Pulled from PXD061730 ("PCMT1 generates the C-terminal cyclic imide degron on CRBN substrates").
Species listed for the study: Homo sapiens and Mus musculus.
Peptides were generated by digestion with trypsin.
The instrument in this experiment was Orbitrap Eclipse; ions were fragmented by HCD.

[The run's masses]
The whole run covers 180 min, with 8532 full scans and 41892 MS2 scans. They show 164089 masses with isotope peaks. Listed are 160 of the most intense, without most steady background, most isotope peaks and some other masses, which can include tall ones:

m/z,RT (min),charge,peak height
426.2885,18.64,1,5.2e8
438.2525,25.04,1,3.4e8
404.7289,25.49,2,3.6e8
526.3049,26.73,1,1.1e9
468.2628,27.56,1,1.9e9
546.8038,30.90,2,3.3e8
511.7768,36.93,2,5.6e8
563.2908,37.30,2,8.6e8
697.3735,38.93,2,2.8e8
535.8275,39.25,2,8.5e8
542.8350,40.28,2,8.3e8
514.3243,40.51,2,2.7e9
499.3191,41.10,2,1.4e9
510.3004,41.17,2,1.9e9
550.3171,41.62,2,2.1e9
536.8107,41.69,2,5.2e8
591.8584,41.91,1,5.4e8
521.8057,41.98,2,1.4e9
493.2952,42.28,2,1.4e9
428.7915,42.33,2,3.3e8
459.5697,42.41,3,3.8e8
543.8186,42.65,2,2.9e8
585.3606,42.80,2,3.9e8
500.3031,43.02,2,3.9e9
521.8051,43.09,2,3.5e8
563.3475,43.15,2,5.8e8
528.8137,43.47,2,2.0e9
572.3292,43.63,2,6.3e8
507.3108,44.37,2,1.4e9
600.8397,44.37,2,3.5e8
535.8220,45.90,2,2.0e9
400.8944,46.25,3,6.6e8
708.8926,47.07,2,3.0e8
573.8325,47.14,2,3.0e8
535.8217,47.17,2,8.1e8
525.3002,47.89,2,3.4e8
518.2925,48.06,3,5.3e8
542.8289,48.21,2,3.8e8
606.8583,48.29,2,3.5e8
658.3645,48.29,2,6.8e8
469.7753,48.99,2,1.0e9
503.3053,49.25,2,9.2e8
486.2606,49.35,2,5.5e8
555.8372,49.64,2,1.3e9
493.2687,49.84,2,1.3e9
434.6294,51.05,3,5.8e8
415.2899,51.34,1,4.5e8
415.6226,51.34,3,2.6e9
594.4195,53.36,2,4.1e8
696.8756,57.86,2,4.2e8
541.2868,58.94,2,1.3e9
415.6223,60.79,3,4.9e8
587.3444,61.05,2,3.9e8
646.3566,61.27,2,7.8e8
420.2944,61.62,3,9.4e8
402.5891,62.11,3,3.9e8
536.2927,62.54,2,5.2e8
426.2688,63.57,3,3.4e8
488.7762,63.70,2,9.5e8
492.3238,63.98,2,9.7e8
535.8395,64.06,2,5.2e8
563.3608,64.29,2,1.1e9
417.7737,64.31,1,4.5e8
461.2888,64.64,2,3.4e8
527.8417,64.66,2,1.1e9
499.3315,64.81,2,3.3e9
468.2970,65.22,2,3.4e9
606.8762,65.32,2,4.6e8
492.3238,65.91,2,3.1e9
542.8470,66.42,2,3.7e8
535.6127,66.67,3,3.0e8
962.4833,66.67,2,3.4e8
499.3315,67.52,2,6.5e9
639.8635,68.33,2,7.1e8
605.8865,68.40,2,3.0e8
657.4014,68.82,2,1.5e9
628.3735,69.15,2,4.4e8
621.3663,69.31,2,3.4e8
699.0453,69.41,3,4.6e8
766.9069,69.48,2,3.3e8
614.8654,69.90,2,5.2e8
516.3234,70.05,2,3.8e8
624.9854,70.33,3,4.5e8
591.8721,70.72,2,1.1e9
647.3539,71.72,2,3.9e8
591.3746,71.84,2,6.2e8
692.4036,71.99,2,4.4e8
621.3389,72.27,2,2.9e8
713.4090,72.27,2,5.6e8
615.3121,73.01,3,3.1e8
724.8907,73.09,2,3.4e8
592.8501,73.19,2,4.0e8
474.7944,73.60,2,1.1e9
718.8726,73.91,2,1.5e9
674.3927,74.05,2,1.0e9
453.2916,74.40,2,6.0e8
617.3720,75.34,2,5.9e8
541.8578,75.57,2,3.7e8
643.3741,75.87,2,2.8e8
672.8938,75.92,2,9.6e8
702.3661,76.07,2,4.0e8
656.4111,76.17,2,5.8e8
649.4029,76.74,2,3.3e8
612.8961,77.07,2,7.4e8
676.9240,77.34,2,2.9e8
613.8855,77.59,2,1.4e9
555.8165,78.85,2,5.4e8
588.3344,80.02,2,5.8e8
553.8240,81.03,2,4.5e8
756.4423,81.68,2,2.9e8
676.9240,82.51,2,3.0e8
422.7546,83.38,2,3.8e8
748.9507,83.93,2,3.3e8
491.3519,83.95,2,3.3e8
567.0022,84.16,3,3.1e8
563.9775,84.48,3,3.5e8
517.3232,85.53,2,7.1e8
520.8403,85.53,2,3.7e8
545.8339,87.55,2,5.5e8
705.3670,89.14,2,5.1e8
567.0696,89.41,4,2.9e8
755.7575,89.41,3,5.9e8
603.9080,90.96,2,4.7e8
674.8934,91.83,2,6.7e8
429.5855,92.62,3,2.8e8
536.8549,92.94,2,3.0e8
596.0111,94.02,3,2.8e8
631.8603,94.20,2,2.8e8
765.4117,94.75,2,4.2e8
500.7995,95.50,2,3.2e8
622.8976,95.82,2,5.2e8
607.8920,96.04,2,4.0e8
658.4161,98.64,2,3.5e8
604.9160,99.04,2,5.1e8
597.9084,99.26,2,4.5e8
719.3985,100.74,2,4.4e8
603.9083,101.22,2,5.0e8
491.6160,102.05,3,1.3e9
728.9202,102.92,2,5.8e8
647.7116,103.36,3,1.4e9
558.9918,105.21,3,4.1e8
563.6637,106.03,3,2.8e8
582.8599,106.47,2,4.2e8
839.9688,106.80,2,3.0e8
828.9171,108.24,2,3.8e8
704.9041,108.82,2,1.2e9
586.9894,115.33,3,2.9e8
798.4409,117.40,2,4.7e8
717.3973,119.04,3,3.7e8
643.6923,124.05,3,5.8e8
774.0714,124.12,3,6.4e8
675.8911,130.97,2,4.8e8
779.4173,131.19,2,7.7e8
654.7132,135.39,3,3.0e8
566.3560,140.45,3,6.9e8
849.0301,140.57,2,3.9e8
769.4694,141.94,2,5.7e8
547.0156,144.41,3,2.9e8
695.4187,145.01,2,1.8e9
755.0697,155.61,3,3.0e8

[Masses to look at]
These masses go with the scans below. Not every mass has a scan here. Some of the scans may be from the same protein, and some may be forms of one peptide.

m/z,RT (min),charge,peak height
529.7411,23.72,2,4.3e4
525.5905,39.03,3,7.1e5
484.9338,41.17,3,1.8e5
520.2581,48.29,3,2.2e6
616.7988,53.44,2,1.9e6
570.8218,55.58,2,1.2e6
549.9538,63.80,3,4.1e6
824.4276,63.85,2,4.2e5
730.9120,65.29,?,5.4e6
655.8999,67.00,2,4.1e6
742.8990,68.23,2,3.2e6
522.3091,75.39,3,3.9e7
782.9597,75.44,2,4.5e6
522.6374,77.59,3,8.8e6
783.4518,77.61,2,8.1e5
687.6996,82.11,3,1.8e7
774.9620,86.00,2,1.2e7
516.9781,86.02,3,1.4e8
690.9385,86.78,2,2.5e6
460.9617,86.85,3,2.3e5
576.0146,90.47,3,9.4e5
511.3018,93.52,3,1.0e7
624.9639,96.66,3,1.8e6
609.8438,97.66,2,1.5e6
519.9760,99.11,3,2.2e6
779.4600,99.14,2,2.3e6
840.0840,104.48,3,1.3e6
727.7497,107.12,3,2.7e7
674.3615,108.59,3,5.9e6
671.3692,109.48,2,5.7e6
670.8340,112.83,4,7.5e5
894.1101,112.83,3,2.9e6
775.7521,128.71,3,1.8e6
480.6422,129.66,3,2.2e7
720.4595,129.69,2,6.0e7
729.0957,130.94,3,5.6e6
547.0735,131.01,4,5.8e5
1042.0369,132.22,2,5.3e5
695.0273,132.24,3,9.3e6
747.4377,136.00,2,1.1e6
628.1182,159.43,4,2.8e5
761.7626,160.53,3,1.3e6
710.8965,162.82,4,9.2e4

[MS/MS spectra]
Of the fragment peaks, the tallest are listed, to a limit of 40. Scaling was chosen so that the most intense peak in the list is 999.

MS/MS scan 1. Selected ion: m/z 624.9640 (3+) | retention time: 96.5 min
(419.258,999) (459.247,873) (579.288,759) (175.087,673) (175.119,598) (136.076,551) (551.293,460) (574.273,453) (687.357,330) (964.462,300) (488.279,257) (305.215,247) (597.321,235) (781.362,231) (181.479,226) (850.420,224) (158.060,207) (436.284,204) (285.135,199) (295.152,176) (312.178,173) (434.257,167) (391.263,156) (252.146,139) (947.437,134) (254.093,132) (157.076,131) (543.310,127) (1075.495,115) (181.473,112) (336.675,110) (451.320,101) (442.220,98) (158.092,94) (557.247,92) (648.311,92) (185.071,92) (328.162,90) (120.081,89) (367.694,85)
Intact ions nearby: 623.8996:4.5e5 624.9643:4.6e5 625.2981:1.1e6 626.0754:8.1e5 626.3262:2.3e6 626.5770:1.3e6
Candidate peptides:
1. (tmtpro)-NC(cam)W(ox)QNYLDFHR [fairly confident, 90%]
Protein: Cytochrome c oxidase subunit 6B1 (Cox6b1, P56391)
Peak labels: immonium F = 120.08, immonium Y = 136.08, y1-17 = 158.09, y1 = 175.12, int FH = 285.14, y2-17 = 295.15, intact tag = 305.22, y2 = 312.18, a1 = 391.26, b1 = 419.26, y3-17 = 442.22, y3 = 459.25, a2 = 551.29, y4-17 = 557.25, y4 = 574.27, b2 = 579.29, y5 = 687.36, b3 = 781.36, y6 = 850.42, y7-17 = 947.44, y7 = 964.46, y8-17 = 1075.50

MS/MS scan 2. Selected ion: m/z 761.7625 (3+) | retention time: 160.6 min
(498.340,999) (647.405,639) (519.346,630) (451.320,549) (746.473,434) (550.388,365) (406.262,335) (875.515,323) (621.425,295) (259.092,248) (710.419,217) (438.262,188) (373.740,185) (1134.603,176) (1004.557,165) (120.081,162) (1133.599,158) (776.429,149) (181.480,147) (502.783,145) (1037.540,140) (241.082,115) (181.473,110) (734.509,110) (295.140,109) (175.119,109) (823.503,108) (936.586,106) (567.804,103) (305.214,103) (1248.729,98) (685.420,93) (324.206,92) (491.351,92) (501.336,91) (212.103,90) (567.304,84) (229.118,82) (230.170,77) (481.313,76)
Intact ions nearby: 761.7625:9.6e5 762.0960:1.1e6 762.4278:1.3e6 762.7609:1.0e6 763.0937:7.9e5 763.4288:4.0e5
Candidate peptides:
1. (tmtpro)-TLQVEEEVDAMLAVK(tmtpro) [confident, 99%]
Protein: Synaptotagmin-1 (Syt1, P46096)
Peak labels: int VE = 229.12, int EE-18 = 241.08, int EE = 259.09, intact tag = 305.21, b1 = 406.26, y1 = 451.32, a2 = 491.35, b2-18 = 501.34, b2 = 519.35, y2 = 550.39, y3 = 621.43, b3 = 647.41, y4 = 734.51, b4 = 746.47, b5 = 875.52, y6 = 936.59, b6 = 1004.56, b7 = 1133.60, b7 iso1 = 1134.60

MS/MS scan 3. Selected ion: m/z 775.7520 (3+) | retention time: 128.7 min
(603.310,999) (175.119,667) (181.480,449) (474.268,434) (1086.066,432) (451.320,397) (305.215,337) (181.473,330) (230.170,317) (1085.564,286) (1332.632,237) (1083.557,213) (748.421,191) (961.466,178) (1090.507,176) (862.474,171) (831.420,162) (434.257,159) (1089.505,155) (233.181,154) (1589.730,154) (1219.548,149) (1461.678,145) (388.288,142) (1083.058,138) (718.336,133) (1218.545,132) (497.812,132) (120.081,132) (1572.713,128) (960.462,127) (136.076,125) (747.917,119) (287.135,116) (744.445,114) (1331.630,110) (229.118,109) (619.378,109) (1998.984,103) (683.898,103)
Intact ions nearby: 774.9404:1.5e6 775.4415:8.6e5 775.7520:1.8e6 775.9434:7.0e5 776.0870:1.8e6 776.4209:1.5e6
Candidate peptides:
1. (tmtpro)-K(tmtpro)QELEEELDEAVER [confident, 99%]
Protein: Neuroendocrine convertase 2 (Pcsk2, P21661)
Peak labels: y1 = 175.12, y2-17 = 287.14, intact tag = 305.22, y4 = 474.27, b3(2+) = 497.81, y5 = 603.31, y6 = 718.34, b7(2+) = 747.92, b7(2+) iso1 = 748.42, y7 = 831.42, y8 = 960.46, y9 = 1089.51, y9 iso1 = 1090.51, y10 = 1218.55, y10 iso1 = 1219.55, y11 = 1331.63

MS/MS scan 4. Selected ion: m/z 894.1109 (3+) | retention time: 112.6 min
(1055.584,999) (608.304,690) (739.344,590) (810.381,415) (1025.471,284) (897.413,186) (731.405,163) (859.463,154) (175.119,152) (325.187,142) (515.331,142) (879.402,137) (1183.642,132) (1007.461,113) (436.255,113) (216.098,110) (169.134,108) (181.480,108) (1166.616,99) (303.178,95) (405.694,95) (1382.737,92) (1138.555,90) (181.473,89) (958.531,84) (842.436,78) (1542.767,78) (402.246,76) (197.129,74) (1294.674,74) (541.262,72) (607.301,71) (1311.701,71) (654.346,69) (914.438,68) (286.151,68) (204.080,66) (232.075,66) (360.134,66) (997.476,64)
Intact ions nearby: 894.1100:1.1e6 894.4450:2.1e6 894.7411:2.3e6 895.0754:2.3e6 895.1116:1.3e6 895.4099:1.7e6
Candidate peptides:
1. (tmtpro)-MGDMASQLC(cam)AQQPVQSELVQR [confident, 99%]
Protein: SLIT-ROBO Rho GTPase-activating protein 2 (Srgap2, Q91Z67) (or a close relative)
Peak labels: int PV-28 = 169.13, y1 = 175.12, int PV = 197.13, int C(cam)A-28 = 204.08, int SQ = 216.10, int C(cam)A = 232.08, y2-17 = 286.15, y2 = 303.18, int QPV = 325.19, int C(cam)AQ = 360.13, y3 = 402.25, b1 = 436.26, y4 = 515.33, int PVQSE = 541.26, b3 = 608.30, int PVQSEL = 654.35, y6 = 731.41, b4 = 739.34, b5 = 810.38, y7-17 = 842.44, y7 = 859.46, b6-18 = 879.40, b6 = 897.41, y8 = 958.53, a7 = 997.48, b7-18 = 1007.46, b7 = 1025.47, y9 = 1055.58, b8 = 1138.56, y10-17 = 1166.62, y10 = 1183.64, y11-17 = 1294.67, y11 = 1311.70, y12 = 1382.74, y13 = 1542.77

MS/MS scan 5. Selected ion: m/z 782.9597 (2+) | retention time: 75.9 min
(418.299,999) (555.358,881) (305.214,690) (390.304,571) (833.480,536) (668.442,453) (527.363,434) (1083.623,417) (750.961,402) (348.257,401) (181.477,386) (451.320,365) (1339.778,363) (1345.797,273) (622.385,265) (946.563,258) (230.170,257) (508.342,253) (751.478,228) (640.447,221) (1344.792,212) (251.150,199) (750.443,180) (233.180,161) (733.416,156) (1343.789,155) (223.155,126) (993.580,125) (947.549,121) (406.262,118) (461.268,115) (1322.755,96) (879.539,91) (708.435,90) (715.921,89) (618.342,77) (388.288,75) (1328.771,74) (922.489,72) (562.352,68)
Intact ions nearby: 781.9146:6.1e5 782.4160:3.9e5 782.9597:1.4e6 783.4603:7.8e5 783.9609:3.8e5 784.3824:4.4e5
Candidate peptides:
1. (tmtpro)-IHLM(ox)QNGK(tmtpro) [confident, 99%]
Protein: Synaptotagmin-1 (Syt1, P46096) (or a close relative)
Peak labels: int HL-28 = 223.16, int HL = 251.15, intact tag = 305.21, a1 = 390.30, b1 = 418.30, y1 = 451.32, y2 = 508.34, a2 = 527.36, b2 = 555.36, y3 = 622.39, a3 = 640.45, b3 = 668.44, y4-17 = 733.42, y4 = 750.44, precursor-64(2+) = 750.96, b4-64 = 751.48, y5-64 = 833.48, b5-64 = 879.54, y6-64 = 946.56, b6-64 = 993.58, y7-64 = 1083.62

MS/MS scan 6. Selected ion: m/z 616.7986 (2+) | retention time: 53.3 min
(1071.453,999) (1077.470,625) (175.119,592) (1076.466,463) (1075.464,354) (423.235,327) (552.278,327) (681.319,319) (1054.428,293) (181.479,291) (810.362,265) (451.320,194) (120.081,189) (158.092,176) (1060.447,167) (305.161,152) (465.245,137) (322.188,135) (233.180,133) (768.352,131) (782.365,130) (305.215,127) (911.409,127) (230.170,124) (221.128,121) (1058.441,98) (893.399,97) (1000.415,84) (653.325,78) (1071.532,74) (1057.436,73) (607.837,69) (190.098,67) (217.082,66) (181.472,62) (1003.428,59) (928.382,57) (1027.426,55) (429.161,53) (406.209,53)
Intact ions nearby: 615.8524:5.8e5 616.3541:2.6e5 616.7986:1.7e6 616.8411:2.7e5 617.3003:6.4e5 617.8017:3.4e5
Candidate peptides:
1. (tmtpro)-C(cam)SEETFR [confident, 99%]
Protein: Elongator complex protein 3 (Elp3, Q9CZX0)
Peak labels: immonium F = 120.08, y1-17 = 158.09, y1 = 175.12, y2-17 = 305.16, intact tag = 305.22, y2 = 322.19, y3-17 = 406.21, y3 = 423.24, b1 = 465.25, b2 = 552.28, a3 = 653.33, b3 = 681.32, y6 = 768.35, a4 = 782.37, b4 = 810.36, b5-18 = 893.40, b5 = 911.41

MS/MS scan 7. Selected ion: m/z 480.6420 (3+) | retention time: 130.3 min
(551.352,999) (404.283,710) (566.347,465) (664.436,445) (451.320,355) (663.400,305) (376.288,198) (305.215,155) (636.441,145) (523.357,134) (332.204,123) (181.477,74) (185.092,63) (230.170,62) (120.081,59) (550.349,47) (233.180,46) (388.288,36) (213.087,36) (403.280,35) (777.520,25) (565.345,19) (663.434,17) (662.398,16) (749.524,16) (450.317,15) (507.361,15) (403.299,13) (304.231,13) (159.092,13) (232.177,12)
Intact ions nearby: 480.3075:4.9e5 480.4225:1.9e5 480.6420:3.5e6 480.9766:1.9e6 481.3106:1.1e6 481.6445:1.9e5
Candidate peptides:
1. (tmtpro)-VFLLPDK(tmtpro) [confident, 98%]
Protein: Synaptotagmin-1 (Syt1, P46096) (or a close relative)
Peak labels: immonium F = 120.08, int PD-28 = 185.09, int PD = 213.09, intact tag = 305.22, y3(2+) = 332.20, a1 = 376.29, b1 = 404.28, y1 = 451.32, a2 = 523.36, b2 = 551.35, y2 = 566.35, a3 = 636.44, y3 = 663.40, b3 = 664.44, a4 = 749.52, b4 = 777.52

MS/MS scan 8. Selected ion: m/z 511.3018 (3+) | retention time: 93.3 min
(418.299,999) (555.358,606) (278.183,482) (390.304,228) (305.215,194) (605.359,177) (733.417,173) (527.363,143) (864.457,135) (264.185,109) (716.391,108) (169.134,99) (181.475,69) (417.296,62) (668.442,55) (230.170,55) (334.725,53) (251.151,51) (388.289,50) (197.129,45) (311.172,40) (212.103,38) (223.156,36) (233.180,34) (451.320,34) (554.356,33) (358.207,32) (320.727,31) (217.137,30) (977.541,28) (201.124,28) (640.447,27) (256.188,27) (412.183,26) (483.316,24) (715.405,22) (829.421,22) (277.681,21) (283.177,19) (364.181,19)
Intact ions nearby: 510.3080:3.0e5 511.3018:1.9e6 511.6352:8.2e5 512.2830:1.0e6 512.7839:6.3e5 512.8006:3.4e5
Relative to scan 5, the neutral mass is about 33.02 Da lighter. Shared peaks include that scan's b1, b2, b3 and y1.
Candidate peptides:
1. (tmtpro)-IHLMQN(-nh3)GK(tmtpro) [leaning, 70%]
Protein: Synaptotagmin-1 (Syt1, P46096) (or a close relative), if the peptide is right
Peak labels: int HL-28 = 223.16, int HL = 251.15, b2(2+) = 278.18, intact tag = 305.22, b3(2+) = 334.73, a1 = 390.30, b1 = 418.30, y1 = 451.32, a2 = 527.36, b2 = 555.36, y3 = 605.36, a3 = 640.45, b3 = 668.44, y4-18 = 715.41, y4-17 = 716.39, y4 = 733.42, y5 = 864.46, y6 = 977.54

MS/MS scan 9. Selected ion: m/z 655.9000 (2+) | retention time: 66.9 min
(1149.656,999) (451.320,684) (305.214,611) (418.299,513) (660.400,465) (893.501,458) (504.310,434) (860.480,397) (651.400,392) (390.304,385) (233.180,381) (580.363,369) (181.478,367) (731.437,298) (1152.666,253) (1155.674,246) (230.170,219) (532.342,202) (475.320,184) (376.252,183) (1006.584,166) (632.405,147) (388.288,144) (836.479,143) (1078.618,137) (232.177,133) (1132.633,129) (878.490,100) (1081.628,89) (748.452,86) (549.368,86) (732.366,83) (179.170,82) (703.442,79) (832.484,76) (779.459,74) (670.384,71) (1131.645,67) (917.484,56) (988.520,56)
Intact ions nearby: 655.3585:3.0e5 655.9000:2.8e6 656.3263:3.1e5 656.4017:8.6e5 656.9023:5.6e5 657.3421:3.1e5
Candidate peptides:
1. (tmtpro)-LGGQAEK(tmtpro) [confident, 99%]
Protein: Liprin-alpha 1 (Ppfia1, B8QI33)
Peak labels: intact tag = 305.21, a1 = 390.30, b1 = 418.30, y1 = 451.32, b2 = 475.32, b3 = 532.34, y2 = 580.36, a4 = 632.41, y3 = 651.40, b4 = 660.40, a5 = 703.44, b5 = 731.44, y4 = 779.46, a6 = 832.48, y5 = 836.48, b6 = 860.48, y6 = 893.50

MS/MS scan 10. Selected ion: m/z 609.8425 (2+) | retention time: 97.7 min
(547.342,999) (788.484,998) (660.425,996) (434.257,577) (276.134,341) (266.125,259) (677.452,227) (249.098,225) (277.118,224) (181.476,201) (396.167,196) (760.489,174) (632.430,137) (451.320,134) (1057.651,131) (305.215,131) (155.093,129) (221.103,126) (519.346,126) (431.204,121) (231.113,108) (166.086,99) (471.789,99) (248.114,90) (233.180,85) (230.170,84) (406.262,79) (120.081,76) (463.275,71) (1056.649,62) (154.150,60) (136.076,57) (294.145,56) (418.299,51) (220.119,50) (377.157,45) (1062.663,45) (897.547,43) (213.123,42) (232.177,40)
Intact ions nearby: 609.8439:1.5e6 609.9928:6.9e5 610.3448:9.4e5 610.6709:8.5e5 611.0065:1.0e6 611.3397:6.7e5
Candidate peptides:
1. (tmtpro)-ELLQHQF [confident, 99%]
Protein: Serine/threonine-protein kinase PAK 1 (Pak1, O88643)
Peak labels: immonium F = 120.08, y1 = 166.09, int QH = 266.13, y2-18 = 276.13, y2-17 = 277.12, y2 = 294.15, intact tag = 305.22, a1 = 406.26, y3 = 431.20, b1 = 434.26, b5(2+) = 463.28, a2 = 519.35, b2 = 547.34, a3 = 632.43, b3 = 660.43, a4 = 760.49, b4 = 788.48

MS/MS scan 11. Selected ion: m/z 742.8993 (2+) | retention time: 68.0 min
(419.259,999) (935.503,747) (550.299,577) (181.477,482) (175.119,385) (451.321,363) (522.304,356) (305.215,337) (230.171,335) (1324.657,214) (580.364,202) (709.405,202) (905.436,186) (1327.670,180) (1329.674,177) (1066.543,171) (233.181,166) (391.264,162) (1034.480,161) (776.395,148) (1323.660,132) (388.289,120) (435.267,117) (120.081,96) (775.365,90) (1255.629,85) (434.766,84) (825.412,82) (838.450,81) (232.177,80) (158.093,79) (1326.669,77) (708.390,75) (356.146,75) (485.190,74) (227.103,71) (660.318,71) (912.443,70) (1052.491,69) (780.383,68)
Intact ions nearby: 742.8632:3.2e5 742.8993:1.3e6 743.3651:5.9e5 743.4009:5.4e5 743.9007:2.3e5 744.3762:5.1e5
Candidate peptides:
1. (tmtpro)-NMPEEEK(tmtpro) [confident, 99%]
Protein: Tetratricopeptide repeat protein 1 (Ttc1, Q91Z38)
Peak labels: int PE = 227.10, intact tag = 305.22, int PEE = 356.15, a1 = 391.26, b1 = 419.26, y1 = 451.32, int PEEE = 485.19, a2 = 522.30, b2 = 550.30, y2 = 580.36, y3 = 709.41, b4 = 776.40, y4 = 838.45, b5 = 905.44, y5 = 935.50, b6 = 1034.48, y6 = 1066.54

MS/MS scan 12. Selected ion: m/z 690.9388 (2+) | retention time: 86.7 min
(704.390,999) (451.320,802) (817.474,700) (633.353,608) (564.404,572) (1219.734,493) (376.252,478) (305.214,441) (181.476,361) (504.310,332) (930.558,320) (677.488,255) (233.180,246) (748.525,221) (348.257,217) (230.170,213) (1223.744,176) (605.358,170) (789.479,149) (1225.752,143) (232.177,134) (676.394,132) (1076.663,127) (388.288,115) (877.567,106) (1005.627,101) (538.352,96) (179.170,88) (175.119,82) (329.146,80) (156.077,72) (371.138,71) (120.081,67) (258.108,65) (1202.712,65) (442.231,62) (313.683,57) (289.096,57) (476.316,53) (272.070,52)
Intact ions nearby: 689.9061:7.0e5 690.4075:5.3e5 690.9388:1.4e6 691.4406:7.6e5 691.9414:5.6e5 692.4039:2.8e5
Candidate peptides:
1. (tmtpro)-AQEAILK(tmtpro) [confident, 99%]
Protein: Band 4.1-like protein 2 (Epb41l2, O70318)
Peak labels: int QE = 258.11, intact tag = 305.21, int QEA = 329.15, a1 = 348.26, b1 = 376.25, int QEAI = 442.23, y1 = 451.32, a2 = 476.32, b2 = 504.31, y2 = 564.40, a3 = 605.36, b3 = 633.35, a4 = 676.39, y3 = 677.49, b4 = 704.39, y4 = 748.53, a5 = 789.48, b5 = 817.47, y5 = 877.57, b6 = 930.56, y6 = 1005.63

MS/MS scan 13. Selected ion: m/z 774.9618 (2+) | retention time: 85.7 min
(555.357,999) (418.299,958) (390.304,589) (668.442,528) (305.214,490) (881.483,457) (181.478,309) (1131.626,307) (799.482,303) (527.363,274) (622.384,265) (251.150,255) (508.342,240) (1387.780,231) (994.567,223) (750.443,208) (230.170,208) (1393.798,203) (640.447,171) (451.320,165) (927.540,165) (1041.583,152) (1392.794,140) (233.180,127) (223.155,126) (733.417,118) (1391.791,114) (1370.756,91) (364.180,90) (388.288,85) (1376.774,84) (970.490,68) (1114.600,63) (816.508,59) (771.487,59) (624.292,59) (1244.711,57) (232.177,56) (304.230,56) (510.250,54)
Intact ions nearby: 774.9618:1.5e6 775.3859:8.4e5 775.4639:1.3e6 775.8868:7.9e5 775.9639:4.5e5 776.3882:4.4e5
Against scan 5, the neutral mass is about 16.00 Da lighter. Shared peaks include scan 5's b1, b2, b3, y1, y2, y3 and y4.
Candidate peptides:
1. (tmtpro)-IHLMQNGK(tmtpro) [confident, 99%]
Protein: Synaptotagmin-1 (Syt1, P46096) (or a close relative)
Peak labels: int HL-28 = 223.16, int HL = 251.15, intact tag = 305.21, a1 = 390.30, b1 = 418.30, y1 = 451.32, y2 = 508.34, int HLMQ = 510.25, a2 = 527.36, b2 = 555.36, y3 = 622.38, a3 = 640.45, b3 = 668.44, y4-17 = 733.42, y4 = 750.44, a4 = 771.49, b4 = 799.48, y5 = 881.48, b5 = 927.54, y6 = 994.57, b6 = 1041.58, y7-17 = 1114.60, y7 = 1131.63

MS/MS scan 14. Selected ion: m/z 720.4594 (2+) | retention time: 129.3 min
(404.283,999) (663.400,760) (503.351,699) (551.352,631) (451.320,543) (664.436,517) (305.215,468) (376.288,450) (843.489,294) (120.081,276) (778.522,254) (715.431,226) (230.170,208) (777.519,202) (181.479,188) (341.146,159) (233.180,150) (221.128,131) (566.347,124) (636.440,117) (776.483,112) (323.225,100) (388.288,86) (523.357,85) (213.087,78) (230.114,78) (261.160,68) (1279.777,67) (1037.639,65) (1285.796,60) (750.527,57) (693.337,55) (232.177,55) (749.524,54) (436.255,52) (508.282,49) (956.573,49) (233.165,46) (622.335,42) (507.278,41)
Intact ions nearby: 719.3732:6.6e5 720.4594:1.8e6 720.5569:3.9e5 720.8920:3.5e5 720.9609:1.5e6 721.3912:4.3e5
Same neutral mass as scan 7, at another charge. Recurring here: scan 7's b1, b2, b3, b4, y1, y2 and y3.
Candidate peptides:
1. (tmtpro)-VFLLPDK(tmtpro) [confident, 99%]
Protein: Synaptotagmin-1 (Syt1, P46096) (or a close relative)
Peak labels: immonium F = 120.08, int PD = 213.09, int FL-28 = 233.17, int FL = 261.16, intact tag = 305.22, a1 = 376.29, b1 = 404.28, y1 = 451.32, a2 = 523.36, b2 = 551.35, y2 = 566.35, a3 = 636.44, y3 = 663.40, b3 = 664.44, a4 = 749.52, y4 = 776.48, b4 = 777.52

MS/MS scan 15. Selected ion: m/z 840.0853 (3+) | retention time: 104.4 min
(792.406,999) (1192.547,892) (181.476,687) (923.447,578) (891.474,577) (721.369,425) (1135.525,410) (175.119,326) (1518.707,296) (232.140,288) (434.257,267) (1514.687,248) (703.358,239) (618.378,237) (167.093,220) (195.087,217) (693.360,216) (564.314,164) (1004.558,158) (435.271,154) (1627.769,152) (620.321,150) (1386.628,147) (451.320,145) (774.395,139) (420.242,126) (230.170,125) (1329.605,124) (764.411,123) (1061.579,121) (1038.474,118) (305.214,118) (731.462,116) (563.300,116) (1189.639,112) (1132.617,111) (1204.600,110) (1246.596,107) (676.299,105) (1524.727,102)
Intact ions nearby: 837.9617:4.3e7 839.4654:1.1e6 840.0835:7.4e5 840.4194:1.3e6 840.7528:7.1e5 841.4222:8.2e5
Candidate peptides:
1. (tmtpro)-EEGTAVLGAGHGPDTEEEFLR [confident, 99%]
Protein: Family with sequence similarity 98, member C (Fam98c, E9PYD1)
Peak labels: int GH-28 = 167.09, y1 = 175.12, int GH = 195.09, intact tag = 305.21, b1 = 434.26, y3 = 435.27, b2 = 563.30, y4 = 564.31, b3 = 620.32, y5 = 693.36, b4-18 = 703.36, b4 = 721.37, a5 = 764.41, b5-18 = 774.40, b5 = 792.41, b6 = 891.47, y7 = 923.45, b7 = 1004.56, y8 = 1038.47, b8 = 1061.58, b9 = 1132.62, y9 = 1135.53, b10 = 1189.64, y10 = 1192.55, y11 = 1329.61, y12 = 1386.63, y14 = 1514.69, y15 = 1627.77

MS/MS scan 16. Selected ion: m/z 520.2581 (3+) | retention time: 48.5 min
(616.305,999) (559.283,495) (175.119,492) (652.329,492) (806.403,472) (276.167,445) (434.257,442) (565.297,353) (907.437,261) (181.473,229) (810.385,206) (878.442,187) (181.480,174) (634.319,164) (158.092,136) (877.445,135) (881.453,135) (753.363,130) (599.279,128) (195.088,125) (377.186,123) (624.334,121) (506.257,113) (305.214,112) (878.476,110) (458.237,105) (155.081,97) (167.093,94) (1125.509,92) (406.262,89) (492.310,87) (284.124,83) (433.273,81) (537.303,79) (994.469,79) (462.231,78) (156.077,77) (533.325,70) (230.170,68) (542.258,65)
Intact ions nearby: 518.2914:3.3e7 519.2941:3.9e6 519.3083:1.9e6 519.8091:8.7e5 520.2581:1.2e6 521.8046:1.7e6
Candidate peptides:
1. (tmtpro)-EMSPGHGPGETR [confident, 99%]
Protein: Band 4.1-like protein 2 (Epb41l2, O70318)
Peak labels: int PG = 155.08, y1-17 = 158.09, int GH-28 = 167.09, y1 = 175.12, int GH = 195.09, y2 = 276.17, int PGE = 284.12, intact tag = 305.21, y7(2+) = 377.19, a1 = 406.26, b1 = 434.26, y4 = 462.23, a2 = 537.30, y5-17 = 542.26, y5 = 559.28, b2 = 565.30, y6-17 = 599.28, y6 = 616.31, a3 = 624.33, b3-18 = 634.32, b3 = 652.33, y7 = 753.36, b5 = 806.40, y8 = 810.39, y9 = 907.44, y10 = 994.47, y11 = 1125.51

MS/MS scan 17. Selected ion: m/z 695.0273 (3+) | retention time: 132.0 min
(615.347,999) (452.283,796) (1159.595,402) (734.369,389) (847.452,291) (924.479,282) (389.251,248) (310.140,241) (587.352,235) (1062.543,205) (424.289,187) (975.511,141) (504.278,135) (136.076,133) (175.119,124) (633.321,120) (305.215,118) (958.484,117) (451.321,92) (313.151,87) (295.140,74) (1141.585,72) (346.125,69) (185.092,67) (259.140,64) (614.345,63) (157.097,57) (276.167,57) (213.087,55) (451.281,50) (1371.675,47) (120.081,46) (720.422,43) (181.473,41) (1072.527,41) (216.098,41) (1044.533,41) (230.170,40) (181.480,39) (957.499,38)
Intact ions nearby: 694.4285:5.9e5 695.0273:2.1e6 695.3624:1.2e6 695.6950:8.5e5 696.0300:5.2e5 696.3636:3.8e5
Candidate peptides:
1. (tmtpro)-FYPPDPSQLTEDITR [confident, 99%]
Protein: Band 4.1-like protein 2 (Epb41l2, O70318)
Peak labels: immonium F = 120.08, immonium Y = 136.08, int PS-28 = 157.10, y1 = 175.12, int PS = 185.09, int PD = 213.09, int SQ = 216.10, y2-17 = 259.14, y2 = 276.17, int PSQ-18 = 295.14, intact tag = 305.22, int PPD = 310.14, int PSQ = 313.15, int TED = 346.13, y3 = 389.25, a1 = 424.29, b1 = 452.28, y4 = 504.28, a2 = 587.35, b2 = 615.35, y5 = 633.32, y6 = 734.37, y7 = 847.45, b5 = 924.48, y8-18 = 957.50, y8-17 = 958.48, y8 = 975.51, y9-18 = 1044.53, y9 = 1062.54, y10-18 = 1141.59, y10 = 1159.60, y12 = 1371.68

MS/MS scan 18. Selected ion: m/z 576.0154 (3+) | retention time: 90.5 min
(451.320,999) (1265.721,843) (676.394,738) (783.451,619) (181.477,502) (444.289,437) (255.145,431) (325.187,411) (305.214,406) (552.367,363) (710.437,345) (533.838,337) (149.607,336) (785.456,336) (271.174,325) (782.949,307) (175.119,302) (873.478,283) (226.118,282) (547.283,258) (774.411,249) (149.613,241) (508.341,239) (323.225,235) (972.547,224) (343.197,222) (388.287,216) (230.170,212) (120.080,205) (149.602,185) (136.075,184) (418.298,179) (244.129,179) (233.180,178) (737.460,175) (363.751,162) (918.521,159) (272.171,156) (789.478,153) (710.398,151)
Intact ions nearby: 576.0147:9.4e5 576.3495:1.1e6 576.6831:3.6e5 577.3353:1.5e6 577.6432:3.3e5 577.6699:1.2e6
Candidate peptides:
1. (tmtpro)-RPPVVVNLSTSPR [confident, 99%]
Protein: Apical junction component 1 homolog (Ajm1, A2AJA9)
Peak labels: y1 = 175.12, y2-17 = 255.15, b2-17(2+) = 271.17, y2 = 272.17, intact tag = 305.21, b7(2+) = 533.84, y5 = 547.28, b4-17 = 737.46, y7 = 774.41, y8 = 873.48, y9 = 972.55, y12 = 1265.72

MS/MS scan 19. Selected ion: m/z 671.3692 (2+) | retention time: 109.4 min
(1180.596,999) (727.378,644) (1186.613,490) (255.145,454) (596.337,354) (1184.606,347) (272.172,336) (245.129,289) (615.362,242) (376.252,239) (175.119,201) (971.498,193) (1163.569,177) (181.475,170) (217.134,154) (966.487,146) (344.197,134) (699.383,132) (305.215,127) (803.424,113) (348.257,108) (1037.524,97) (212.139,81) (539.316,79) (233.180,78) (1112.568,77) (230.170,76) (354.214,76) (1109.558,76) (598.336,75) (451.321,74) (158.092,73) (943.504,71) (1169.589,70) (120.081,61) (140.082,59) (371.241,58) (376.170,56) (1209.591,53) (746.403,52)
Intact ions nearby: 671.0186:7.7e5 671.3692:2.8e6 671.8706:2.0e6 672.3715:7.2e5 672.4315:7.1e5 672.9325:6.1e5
Candidate peptides:
1. (tmtpro)-AYGMPFVPR [confident, 99%]
Protein: Apical junction component 1 homolog (Ajm1, A2AJA9)
Peak labels: immonium F = 120.08, y1-17 = 158.09, y1 = 175.12, int PF-28 = 217.13, int PF = 245.13, y2-17 = 255.15, y2 = 272.17, intact tag = 305.22, int PFV = 344.20, a1 = 348.26, y3-17 = 354.21, y3 = 371.24, int MPF = 376.17, b1 = 376.25, b2 = 539.32, b3 = 596.34, y5-17 = 598.34, y5 = 615.36, a4 = 699.38, b4 = 727.38, y6 = 746.40, y7 = 803.42, a6 = 943.50, y8 = 966.49, b6 = 971.50

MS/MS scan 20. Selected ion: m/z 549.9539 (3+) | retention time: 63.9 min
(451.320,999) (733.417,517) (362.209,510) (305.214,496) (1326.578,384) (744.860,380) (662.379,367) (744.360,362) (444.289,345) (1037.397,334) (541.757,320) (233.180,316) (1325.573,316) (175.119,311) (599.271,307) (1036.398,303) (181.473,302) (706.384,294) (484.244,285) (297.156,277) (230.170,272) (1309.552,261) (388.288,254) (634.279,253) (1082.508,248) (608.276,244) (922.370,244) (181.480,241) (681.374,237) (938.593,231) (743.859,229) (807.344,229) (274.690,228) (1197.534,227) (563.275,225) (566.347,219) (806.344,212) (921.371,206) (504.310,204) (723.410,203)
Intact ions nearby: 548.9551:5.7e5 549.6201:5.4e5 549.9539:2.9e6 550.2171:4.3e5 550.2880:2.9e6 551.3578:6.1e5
Candidate peptides:
1. (tmtpro)-RFDEDDDK(tmtpro) [confident, 99%]
Protein: Liprin-alpha 1 (Ppfia1, B8QI33)
Peak labels: intact tag = 305.21, b3(2+) = 362.21, y1 = 451.32, b5(2+) = 484.24, b6(2+) = 541.76, y2 = 566.35, b7(2+) = 599.27, y3 = 681.37, b3-17 = 706.38, b3 = 723.41, b6 = 1082.51, b7 = 1197.53

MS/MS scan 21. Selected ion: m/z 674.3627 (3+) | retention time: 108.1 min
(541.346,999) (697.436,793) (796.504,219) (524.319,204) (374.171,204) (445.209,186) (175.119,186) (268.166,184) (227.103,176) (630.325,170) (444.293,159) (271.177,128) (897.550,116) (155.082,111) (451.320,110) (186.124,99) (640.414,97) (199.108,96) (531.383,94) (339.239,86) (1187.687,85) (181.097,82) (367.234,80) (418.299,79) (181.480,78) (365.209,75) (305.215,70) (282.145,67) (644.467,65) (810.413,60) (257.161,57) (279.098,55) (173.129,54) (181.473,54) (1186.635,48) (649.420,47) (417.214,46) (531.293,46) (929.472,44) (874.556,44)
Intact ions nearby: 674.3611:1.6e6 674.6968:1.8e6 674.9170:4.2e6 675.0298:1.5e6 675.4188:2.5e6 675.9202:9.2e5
Candidate peptides: unknown

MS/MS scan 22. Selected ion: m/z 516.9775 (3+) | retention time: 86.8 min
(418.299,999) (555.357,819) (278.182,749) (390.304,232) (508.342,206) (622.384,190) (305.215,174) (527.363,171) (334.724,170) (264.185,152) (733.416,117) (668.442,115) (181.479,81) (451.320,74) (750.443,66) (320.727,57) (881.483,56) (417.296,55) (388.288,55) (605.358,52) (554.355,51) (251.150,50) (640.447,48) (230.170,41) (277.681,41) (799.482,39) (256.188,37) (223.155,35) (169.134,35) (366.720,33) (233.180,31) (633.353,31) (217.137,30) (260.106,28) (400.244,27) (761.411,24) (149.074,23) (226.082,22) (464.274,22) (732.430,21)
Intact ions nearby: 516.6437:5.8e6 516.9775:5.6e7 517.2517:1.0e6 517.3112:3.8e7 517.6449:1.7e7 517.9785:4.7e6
The same neutral mass as scan 13, in a different charge state. Recurring here: scan 13's b2, b3, b4, y1, y2, y3, y4 and y5.
Candidate peptides:
1. (tmtpro)-IHLMQNGK(tmtpro) [confident, 99%]
Protein: Synaptotagmin-1 (Syt1, P46096) (or a close relative)
Peak labels: int HL-28 = 223.16, int HL = 251.15, int MQ = 260.11, b2(2+) = 278.18, intact tag = 305.22, b3(2+) = 334.72, a1 = 390.30, b4(2+) = 400.24, b1 = 418.30, y1 = 451.32, b5(2+) = 464.27, y2 = 508.34, a2 = 527.36, b2 = 555.36, y3-17 = 605.36, y3 = 622.38, a3 = 640.45, b3 = 668.44, y4-18 = 732.43, y4-17 = 733.42, y4 = 750.44, b4 = 799.48, y5 = 881.48

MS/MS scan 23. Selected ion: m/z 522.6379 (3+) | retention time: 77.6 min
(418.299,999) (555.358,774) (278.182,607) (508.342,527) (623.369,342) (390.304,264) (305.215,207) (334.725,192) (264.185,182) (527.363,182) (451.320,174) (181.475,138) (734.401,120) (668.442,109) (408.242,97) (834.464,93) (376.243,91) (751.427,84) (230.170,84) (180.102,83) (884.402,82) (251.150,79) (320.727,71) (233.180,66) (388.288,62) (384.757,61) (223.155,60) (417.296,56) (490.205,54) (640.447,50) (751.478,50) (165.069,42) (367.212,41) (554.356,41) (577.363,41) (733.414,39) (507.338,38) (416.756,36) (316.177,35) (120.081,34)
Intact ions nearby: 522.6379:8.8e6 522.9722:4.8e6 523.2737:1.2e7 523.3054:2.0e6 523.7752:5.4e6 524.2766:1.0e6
Relative to scan 5, the neutral mass is about 0.99 Da heavier. The peaks in common include scan 5's b1, b2, b3, y1 and y2. Shifted by that mass: that scan's y3 to 623.37, y4 to 751.43.
Candidate peptides:
1. (tmtpro)-IHLM(ox)QN(deam)GK(tmtpro) [confident, 99%]
Protein: Synaptotagmin-1 (Syt1, P46096) (or a close relative)
Peak labels: int HL-28 = 223.16, int HL = 251.15, b2(2+) = 278.18, intact tag = 305.22, b3(2+) = 334.73, a1 = 390.30, b4(2+) = 408.24, b1 = 418.30, y1 = 451.32, y2 = 508.34, a2 = 527.36, b2 = 555.36, y3 = 623.37, a3 = 640.45, b3 = 668.44, y4-18 = 733.41, y4-17 = 734.40, y4 = 751.43, b4-64 = 751.48, y5-64 = 834.46

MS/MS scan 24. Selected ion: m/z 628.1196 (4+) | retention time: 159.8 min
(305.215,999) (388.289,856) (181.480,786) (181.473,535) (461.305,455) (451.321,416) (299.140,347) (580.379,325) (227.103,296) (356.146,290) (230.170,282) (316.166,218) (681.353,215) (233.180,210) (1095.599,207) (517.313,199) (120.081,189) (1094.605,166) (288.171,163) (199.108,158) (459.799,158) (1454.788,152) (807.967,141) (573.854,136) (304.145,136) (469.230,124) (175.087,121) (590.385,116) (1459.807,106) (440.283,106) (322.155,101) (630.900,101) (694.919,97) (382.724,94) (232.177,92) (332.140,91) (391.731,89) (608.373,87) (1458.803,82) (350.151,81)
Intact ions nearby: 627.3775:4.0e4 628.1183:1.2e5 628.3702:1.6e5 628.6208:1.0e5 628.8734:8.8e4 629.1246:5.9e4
Candidate peptides: unassigned

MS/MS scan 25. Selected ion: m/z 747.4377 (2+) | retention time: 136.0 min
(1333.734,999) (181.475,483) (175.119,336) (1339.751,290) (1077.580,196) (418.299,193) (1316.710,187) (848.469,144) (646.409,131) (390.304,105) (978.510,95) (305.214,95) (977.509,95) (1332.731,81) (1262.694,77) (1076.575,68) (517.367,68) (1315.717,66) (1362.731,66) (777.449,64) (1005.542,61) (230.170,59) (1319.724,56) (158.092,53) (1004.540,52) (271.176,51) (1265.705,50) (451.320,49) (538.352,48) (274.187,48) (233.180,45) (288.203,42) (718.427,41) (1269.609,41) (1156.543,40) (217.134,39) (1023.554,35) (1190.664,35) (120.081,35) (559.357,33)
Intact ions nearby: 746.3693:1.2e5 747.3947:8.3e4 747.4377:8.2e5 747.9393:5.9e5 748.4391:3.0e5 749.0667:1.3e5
Candidate peptides:
1. (tmtpro)-LVEMASSLAIR [confident, 99%]
Protein: Transformation/transcription domain-associated protein (Trrap, Q80YV3)
Peak labels: y1-17 = 158.09, y1 = 175.12, y2-17 = 271.18, y2 = 288.20, intact tag = 305.21, a1 = 390.30, b1 = 418.30, b2 = 517.37, y5 = 559.36, b3 = 646.41, b4 = 777.45, y8 = 848.47, y9 = 977.51, y9 iso1 = 978.51, b7-18 = 1004.54, b7-18 iso1 = 1005.54, y10 = 1076.58

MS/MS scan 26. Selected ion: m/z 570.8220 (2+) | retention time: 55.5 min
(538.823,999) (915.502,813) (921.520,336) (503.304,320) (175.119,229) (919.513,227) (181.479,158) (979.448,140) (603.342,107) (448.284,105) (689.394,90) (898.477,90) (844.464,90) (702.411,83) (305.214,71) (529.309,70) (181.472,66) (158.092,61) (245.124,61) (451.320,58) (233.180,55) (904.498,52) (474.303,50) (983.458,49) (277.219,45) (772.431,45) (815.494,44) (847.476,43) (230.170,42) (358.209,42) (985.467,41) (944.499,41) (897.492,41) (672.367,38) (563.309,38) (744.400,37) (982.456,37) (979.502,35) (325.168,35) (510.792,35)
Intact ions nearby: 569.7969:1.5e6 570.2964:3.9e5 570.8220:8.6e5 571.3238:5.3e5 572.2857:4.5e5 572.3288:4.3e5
Candidate peptides:
1. (tmtpro)-M(ox)NTVLSR [fairly confident, 85%]
2. (tmtpro)-M(ox)NSLLSR [doubtful, 5%]
Protein: Signal peptidase complex subunit 3 (Spcs3, Q6ZWQ7)
Peak labels, assuming the first: y1-17 = 158.09, y1 = 175.12, y2-17 = 245.12, intact tag = 305.21, y3-17 = 358.21, y4 = 474.30, precursor-64(2+) = 538.82, b3-64 = 603.34, y6-17 = 672.37, y6 = 689.39, b4-64 = 702.41, b5-64 = 815.49

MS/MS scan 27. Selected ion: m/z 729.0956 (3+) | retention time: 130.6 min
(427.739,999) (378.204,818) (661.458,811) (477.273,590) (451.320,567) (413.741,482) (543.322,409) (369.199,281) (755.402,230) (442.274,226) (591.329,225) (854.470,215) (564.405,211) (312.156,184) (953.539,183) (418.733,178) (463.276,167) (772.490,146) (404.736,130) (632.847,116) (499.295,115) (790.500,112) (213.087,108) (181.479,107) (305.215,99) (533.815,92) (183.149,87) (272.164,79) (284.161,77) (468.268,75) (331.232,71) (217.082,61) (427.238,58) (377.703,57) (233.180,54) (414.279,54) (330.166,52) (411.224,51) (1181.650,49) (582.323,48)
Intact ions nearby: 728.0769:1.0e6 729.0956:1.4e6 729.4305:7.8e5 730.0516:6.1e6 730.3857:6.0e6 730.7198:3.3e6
Candidate peptides:
1. (tmtpro)-HTPDVVLDTLEPLK(tmtpro) [confident, 99%]
Protein: SLIT-ROBO Rho GTPase-activating protein 2 (Srgap2, Q91Z67)
Peak labels: int PD = 213.09, int DT = 217.08, b2(2+) = 272.16, intact tag = 305.22, int PDV = 312.16, int LDT = 330.17, y3(2+) = 331.23, b4-18(2+) = 369.20, b4(2+) = 378.20, int PDVV = 411.22, a1 = 414.28, b5-18(2+) = 418.73, b5(2+) = 427.74, b1 = 442.27, y1 = 451.32, b6-18(2+) = 468.27, b6(2+) = 477.27, b7(2+) = 533.82, b2 = 543.32, y2 = 564.41, b8-18(2+) = 582.32, b8(2+) = 591.33, b9-18(2+) = 632.85, y3 = 661.46, b4 = 755.40, y4-18 = 772.49, y4 = 790.50, b5 = 854.47, b6 = 953.54, b8 = 1181.65

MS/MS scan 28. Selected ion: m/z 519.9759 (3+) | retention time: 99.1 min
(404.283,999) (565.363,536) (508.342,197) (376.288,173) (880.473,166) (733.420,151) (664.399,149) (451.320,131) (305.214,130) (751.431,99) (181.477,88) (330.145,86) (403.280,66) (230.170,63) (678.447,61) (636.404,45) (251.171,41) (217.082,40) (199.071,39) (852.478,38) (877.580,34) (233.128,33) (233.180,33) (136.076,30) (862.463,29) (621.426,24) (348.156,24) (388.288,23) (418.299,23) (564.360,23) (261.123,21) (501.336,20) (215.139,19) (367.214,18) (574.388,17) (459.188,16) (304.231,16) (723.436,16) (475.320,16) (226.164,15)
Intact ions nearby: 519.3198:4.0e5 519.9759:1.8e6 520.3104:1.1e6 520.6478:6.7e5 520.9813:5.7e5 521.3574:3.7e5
Candidate peptides:
1. (tmtpro)-VPYSELGGK(tmtpro) [confident, 99%]
Protein: Synaptotagmin-1 (Syt1, P46096)
Peak labels: immonium Y = 136.08, int SE-18 = 199.07, int SE = 217.08, y1(2+) = 226.16, int PY-28 = 233.13, int PY = 261.12, intact tag = 305.21, int PYS-18 = 330.15, int PYS = 348.16, a1 = 376.29, b1 = 404.28, y1 = 451.32, b2 = 501.34, y2 = 508.34, y3 = 565.36, a3 = 636.40, b3 = 664.40, y4 = 678.45, a4 = 723.44, b4-18 = 733.42, b4 = 751.43, a5 = 852.48, b5-18 = 862.46, b5 = 880.47

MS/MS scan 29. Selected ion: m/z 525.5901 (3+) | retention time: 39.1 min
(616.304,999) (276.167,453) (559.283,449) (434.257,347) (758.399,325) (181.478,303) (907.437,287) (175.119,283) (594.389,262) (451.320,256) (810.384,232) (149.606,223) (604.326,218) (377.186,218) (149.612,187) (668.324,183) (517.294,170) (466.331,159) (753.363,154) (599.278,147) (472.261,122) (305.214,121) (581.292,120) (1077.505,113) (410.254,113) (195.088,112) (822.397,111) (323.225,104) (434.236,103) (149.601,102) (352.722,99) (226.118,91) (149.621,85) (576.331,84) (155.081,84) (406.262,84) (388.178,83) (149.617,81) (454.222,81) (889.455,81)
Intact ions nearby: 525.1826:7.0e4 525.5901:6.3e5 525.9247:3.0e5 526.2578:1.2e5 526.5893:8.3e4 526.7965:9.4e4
Against scan 16, the neutral mass is about 16.00 Da heavier. The peaks in common include scan 16's y1, y2, y5, y6, y7, y7(2+), y8 and y9. Moved by the same mass: that scan's b2 to 581.29, b3 to 668.32, b5 to 822.40.
Candidate peptides:
1. (tmtpro)-EM(ox)SPGHGPGETR [confident, 99%]
Protein: Band 4.1-like protein 2 (Epb41l2, O70318)
Peak labels: int PG = 155.08, y1 = 175.12, int GH = 195.09, y2 = 276.17, intact tag = 305.21, y7(2+) = 377.19, a1 = 406.26, b1 = 434.26, y9(2+) = 454.22, b2-64 = 517.29, y5 = 559.28, b2 = 581.29, y6-17 = 599.28, b3-64 = 604.33, y6 = 616.30, b3 = 668.32, y7 = 753.36, b5-64 = 758.40, y8 = 810.38, b5 = 822.40, y9 = 907.44, y11-64 = 1077.51

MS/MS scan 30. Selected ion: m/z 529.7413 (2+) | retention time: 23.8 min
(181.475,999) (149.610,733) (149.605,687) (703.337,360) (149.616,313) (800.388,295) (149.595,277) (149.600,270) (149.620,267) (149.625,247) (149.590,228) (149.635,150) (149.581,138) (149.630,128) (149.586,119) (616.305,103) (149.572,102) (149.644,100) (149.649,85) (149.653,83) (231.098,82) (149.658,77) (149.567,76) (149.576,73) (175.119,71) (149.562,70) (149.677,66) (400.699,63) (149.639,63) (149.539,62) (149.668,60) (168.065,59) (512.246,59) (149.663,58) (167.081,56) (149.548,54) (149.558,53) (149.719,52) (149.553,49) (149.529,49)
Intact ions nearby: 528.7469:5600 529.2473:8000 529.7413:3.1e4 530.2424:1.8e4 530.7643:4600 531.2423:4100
Candidate peptides: unknown

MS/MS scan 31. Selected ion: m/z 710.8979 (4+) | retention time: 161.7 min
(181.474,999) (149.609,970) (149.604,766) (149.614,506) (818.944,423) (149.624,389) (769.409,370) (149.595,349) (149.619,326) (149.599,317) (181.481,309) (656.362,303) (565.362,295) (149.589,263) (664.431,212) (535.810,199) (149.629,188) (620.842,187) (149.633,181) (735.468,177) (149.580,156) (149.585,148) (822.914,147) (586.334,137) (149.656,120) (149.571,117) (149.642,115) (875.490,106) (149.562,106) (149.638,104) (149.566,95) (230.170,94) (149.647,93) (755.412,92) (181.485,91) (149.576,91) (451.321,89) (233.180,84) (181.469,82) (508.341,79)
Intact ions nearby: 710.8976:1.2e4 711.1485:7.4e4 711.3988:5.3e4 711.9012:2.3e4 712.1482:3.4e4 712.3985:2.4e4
Candidate peptides: no confident match

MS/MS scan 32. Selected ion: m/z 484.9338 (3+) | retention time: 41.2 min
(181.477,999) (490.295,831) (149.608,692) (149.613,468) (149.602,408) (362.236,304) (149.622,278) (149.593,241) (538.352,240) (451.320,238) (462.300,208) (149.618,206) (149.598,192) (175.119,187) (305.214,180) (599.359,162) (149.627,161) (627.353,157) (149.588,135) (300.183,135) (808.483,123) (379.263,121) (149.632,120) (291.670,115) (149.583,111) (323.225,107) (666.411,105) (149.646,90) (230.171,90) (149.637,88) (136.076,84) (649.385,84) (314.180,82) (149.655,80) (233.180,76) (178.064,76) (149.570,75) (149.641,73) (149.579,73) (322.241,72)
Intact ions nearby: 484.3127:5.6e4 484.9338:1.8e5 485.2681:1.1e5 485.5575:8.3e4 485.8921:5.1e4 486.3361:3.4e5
Candidate peptides:
1. (tmtpro)-GQHC(cam)QSK(tmtpro) [confident, 99%]
Protein: Tetratricopeptide repeat protein 1 (Ttc1, Q91Z38)
Peak labels: intact tag = 305.21, b3(2+) = 314.18, b1 = 362.24, y1 = 451.32, a2 = 462.30, b2 = 490.30, y2 = 538.35, a3 = 599.36, b3 = 627.35, y3-17 = 649.39, y3 = 666.41

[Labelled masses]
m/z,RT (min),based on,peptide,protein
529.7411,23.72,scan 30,unknown,-
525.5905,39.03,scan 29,(tmtpro)-EM(ox)SPGHGPGETR,Epb41l2
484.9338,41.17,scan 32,(tmtpro)-GQHC(cam)QSK(tmtpro),Ttc1
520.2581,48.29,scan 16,(tmtpro)-EMSPGHGPGETR,Epb41l2
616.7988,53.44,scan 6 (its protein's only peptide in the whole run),(tmtpro)-C(cam)SEETFR,Elp3 (rests on one peptide)
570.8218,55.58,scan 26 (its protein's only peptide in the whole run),(tmtpro)-M(ox)NTVLSR,Spcs3 (rests on one peptide)
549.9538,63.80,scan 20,(tmtpro)-RFDEDDDK(tmtpro),Ppfia1
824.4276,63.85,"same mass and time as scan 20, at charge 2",(tmtpro)-RFDEDDDK(tmtpro),Ppfia1
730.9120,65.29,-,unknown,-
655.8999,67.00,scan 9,(tmtpro)-LGGQAEK(tmtpro),Ppfia1
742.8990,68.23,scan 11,(tmtpro)-NMPEEEK(tmtpro),Ttc1
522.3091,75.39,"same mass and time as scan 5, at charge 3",(tmtpro)-IHLM(ox)QNGK(tmtpro),Syt1 (or a close relative)
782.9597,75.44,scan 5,(tmtpro)-IHLM(ox)QNGK(tmtpro),Syt1 (or a close relative)
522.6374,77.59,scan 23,(tmtpro)-IHLM(ox)QN(deam)GK(tmtpro),Syt1 (or a close relative)
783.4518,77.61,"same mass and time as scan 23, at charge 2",(tmtpro)-IHLM(ox)QN(deam)GK(tmtpro),Syt1 (or a close relative)
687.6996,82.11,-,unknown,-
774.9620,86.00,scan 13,(tmtpro)-IHLMQNGK(tmtpro),Syt1 (or a close relative)
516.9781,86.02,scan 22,(tmtpro)-IHLMQNGK(tmtpro),Syt1 (or a close relative)
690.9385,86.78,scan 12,(tmtpro)-AQEAILK(tmtpro),Epb41l2
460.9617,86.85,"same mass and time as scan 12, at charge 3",(tmtpro)-AQEAILK(tmtpro),Epb41l2
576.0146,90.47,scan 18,(tmtpro)-RPPVVVNLSTSPR,Ajm1
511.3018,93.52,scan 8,(tmtpro)-IHLMQN(-nh3)GK(tmtpro) (uncertain),"Syt1 (or a close relative), if the peptide is right"
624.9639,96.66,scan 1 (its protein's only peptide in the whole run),(tmtpro)-NC(cam)W(ox)QNYLDFHR,Cox6b1 (rests on one peptide)
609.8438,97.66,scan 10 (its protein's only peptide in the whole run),(tmtpro)-ELLQHQF,Pak1 (rests on one peptide)
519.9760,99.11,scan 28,(tmtpro)-VPYSELGGK(tmtpro),Syt1
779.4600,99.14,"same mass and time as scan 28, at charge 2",(tmtpro)-VPYSELGGK(tmtpro),Syt1
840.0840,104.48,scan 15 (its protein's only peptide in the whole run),(tmtpro)-EEGTAVLGAGHGPDTEEEFLR,Fam98c (rests on one peptide)
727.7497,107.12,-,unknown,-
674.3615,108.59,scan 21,unknown,-
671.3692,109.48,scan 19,(tmtpro)-AYGMPFVPR,Ajm1
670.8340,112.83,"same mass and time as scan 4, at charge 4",(tmtpro)-MGDMASQLC(cam)AQQPVQSELVQR,Srgap2 (or a close relative)
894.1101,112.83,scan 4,(tmtpro)-MGDMASQLC(cam)AQQPVQSELVQR,Srgap2 (or a close relative)
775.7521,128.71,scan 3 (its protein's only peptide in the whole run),(tmtpro)-K(tmtpro)QELEEELDEAVER,Pcsk2 (rests on one peptide)
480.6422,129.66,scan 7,(tmtpro)-VFLLPDK(tmtpro),Syt1 (or a close relative)
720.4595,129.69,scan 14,(tmtpro)-VFLLPDK(tmtpro),Syt1 (or a close relative)
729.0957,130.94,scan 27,(tmtpro)-HTPDVVLDTLEPLK(tmtpro),Srgap2
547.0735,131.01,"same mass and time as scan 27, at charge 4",(tmtpro)-HTPDVVLDTLEPLK(tmtpro),Srgap2
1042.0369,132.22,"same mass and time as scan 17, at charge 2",(tmtpro)-FYPPDPSQLTEDITR,Epb41l2
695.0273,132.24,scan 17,(tmtpro)-FYPPDPSQLTEDITR,Epb41l2
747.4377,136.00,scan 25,(tmtpro)-LVEMASSLAIR,Trrap
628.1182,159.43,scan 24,unknown,-
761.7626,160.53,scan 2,(tmtpro)-TLQVEEEVDAMLAVK(tmtpro),Syt1
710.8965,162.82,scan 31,unknown,-

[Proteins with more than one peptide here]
- Scans 2, 5, 7, 13, 14, 22, 23 and 28: 4 peptides of Synaptotagmin-1 (Syt1, P46096). These scans cover residues 183-189, 214-222, 314-321 and 406-420 of its 421 residues. 2 of the peptides could also come from a close relative. Scan 8 may belong here too.
- Scans 4 and 27: 2 peptides of SLIT-ROBO Rho GTPase-activating protein 2 (Srgap2, Q91Z67). These scans cover residues 349-369 and 968-981 of its 1071 residues. 1 of the peptides could also come from a close relative.
- Scans 9 and 20: 2 peptides of Liprin-alpha 1 (Ppfia1, B8QI33). These scans cover residues 882-888 and 1190-1197 of its 1267 residues.
- Scans 11 and 32: 2 peptides of Tetratricopeptide repeat protein 1 (Ttc1, Q91Z38). These scans cover residues 38-44 and 103-109 of its 292 residues.
- Scans 12, 16, 17 and 29: 3 peptides of Band 4.1-like protein 2 (Epb41l2, O70318). These scans cover residues 289-303, 620-626 and 696-707 of its 988 residues.
- Scans 18 and 19: 2 peptides of Apical junction component 1 homolog (Ajm1, A2AJA9). These scans cover residues 351-359 and 489-501 of its 974 residues.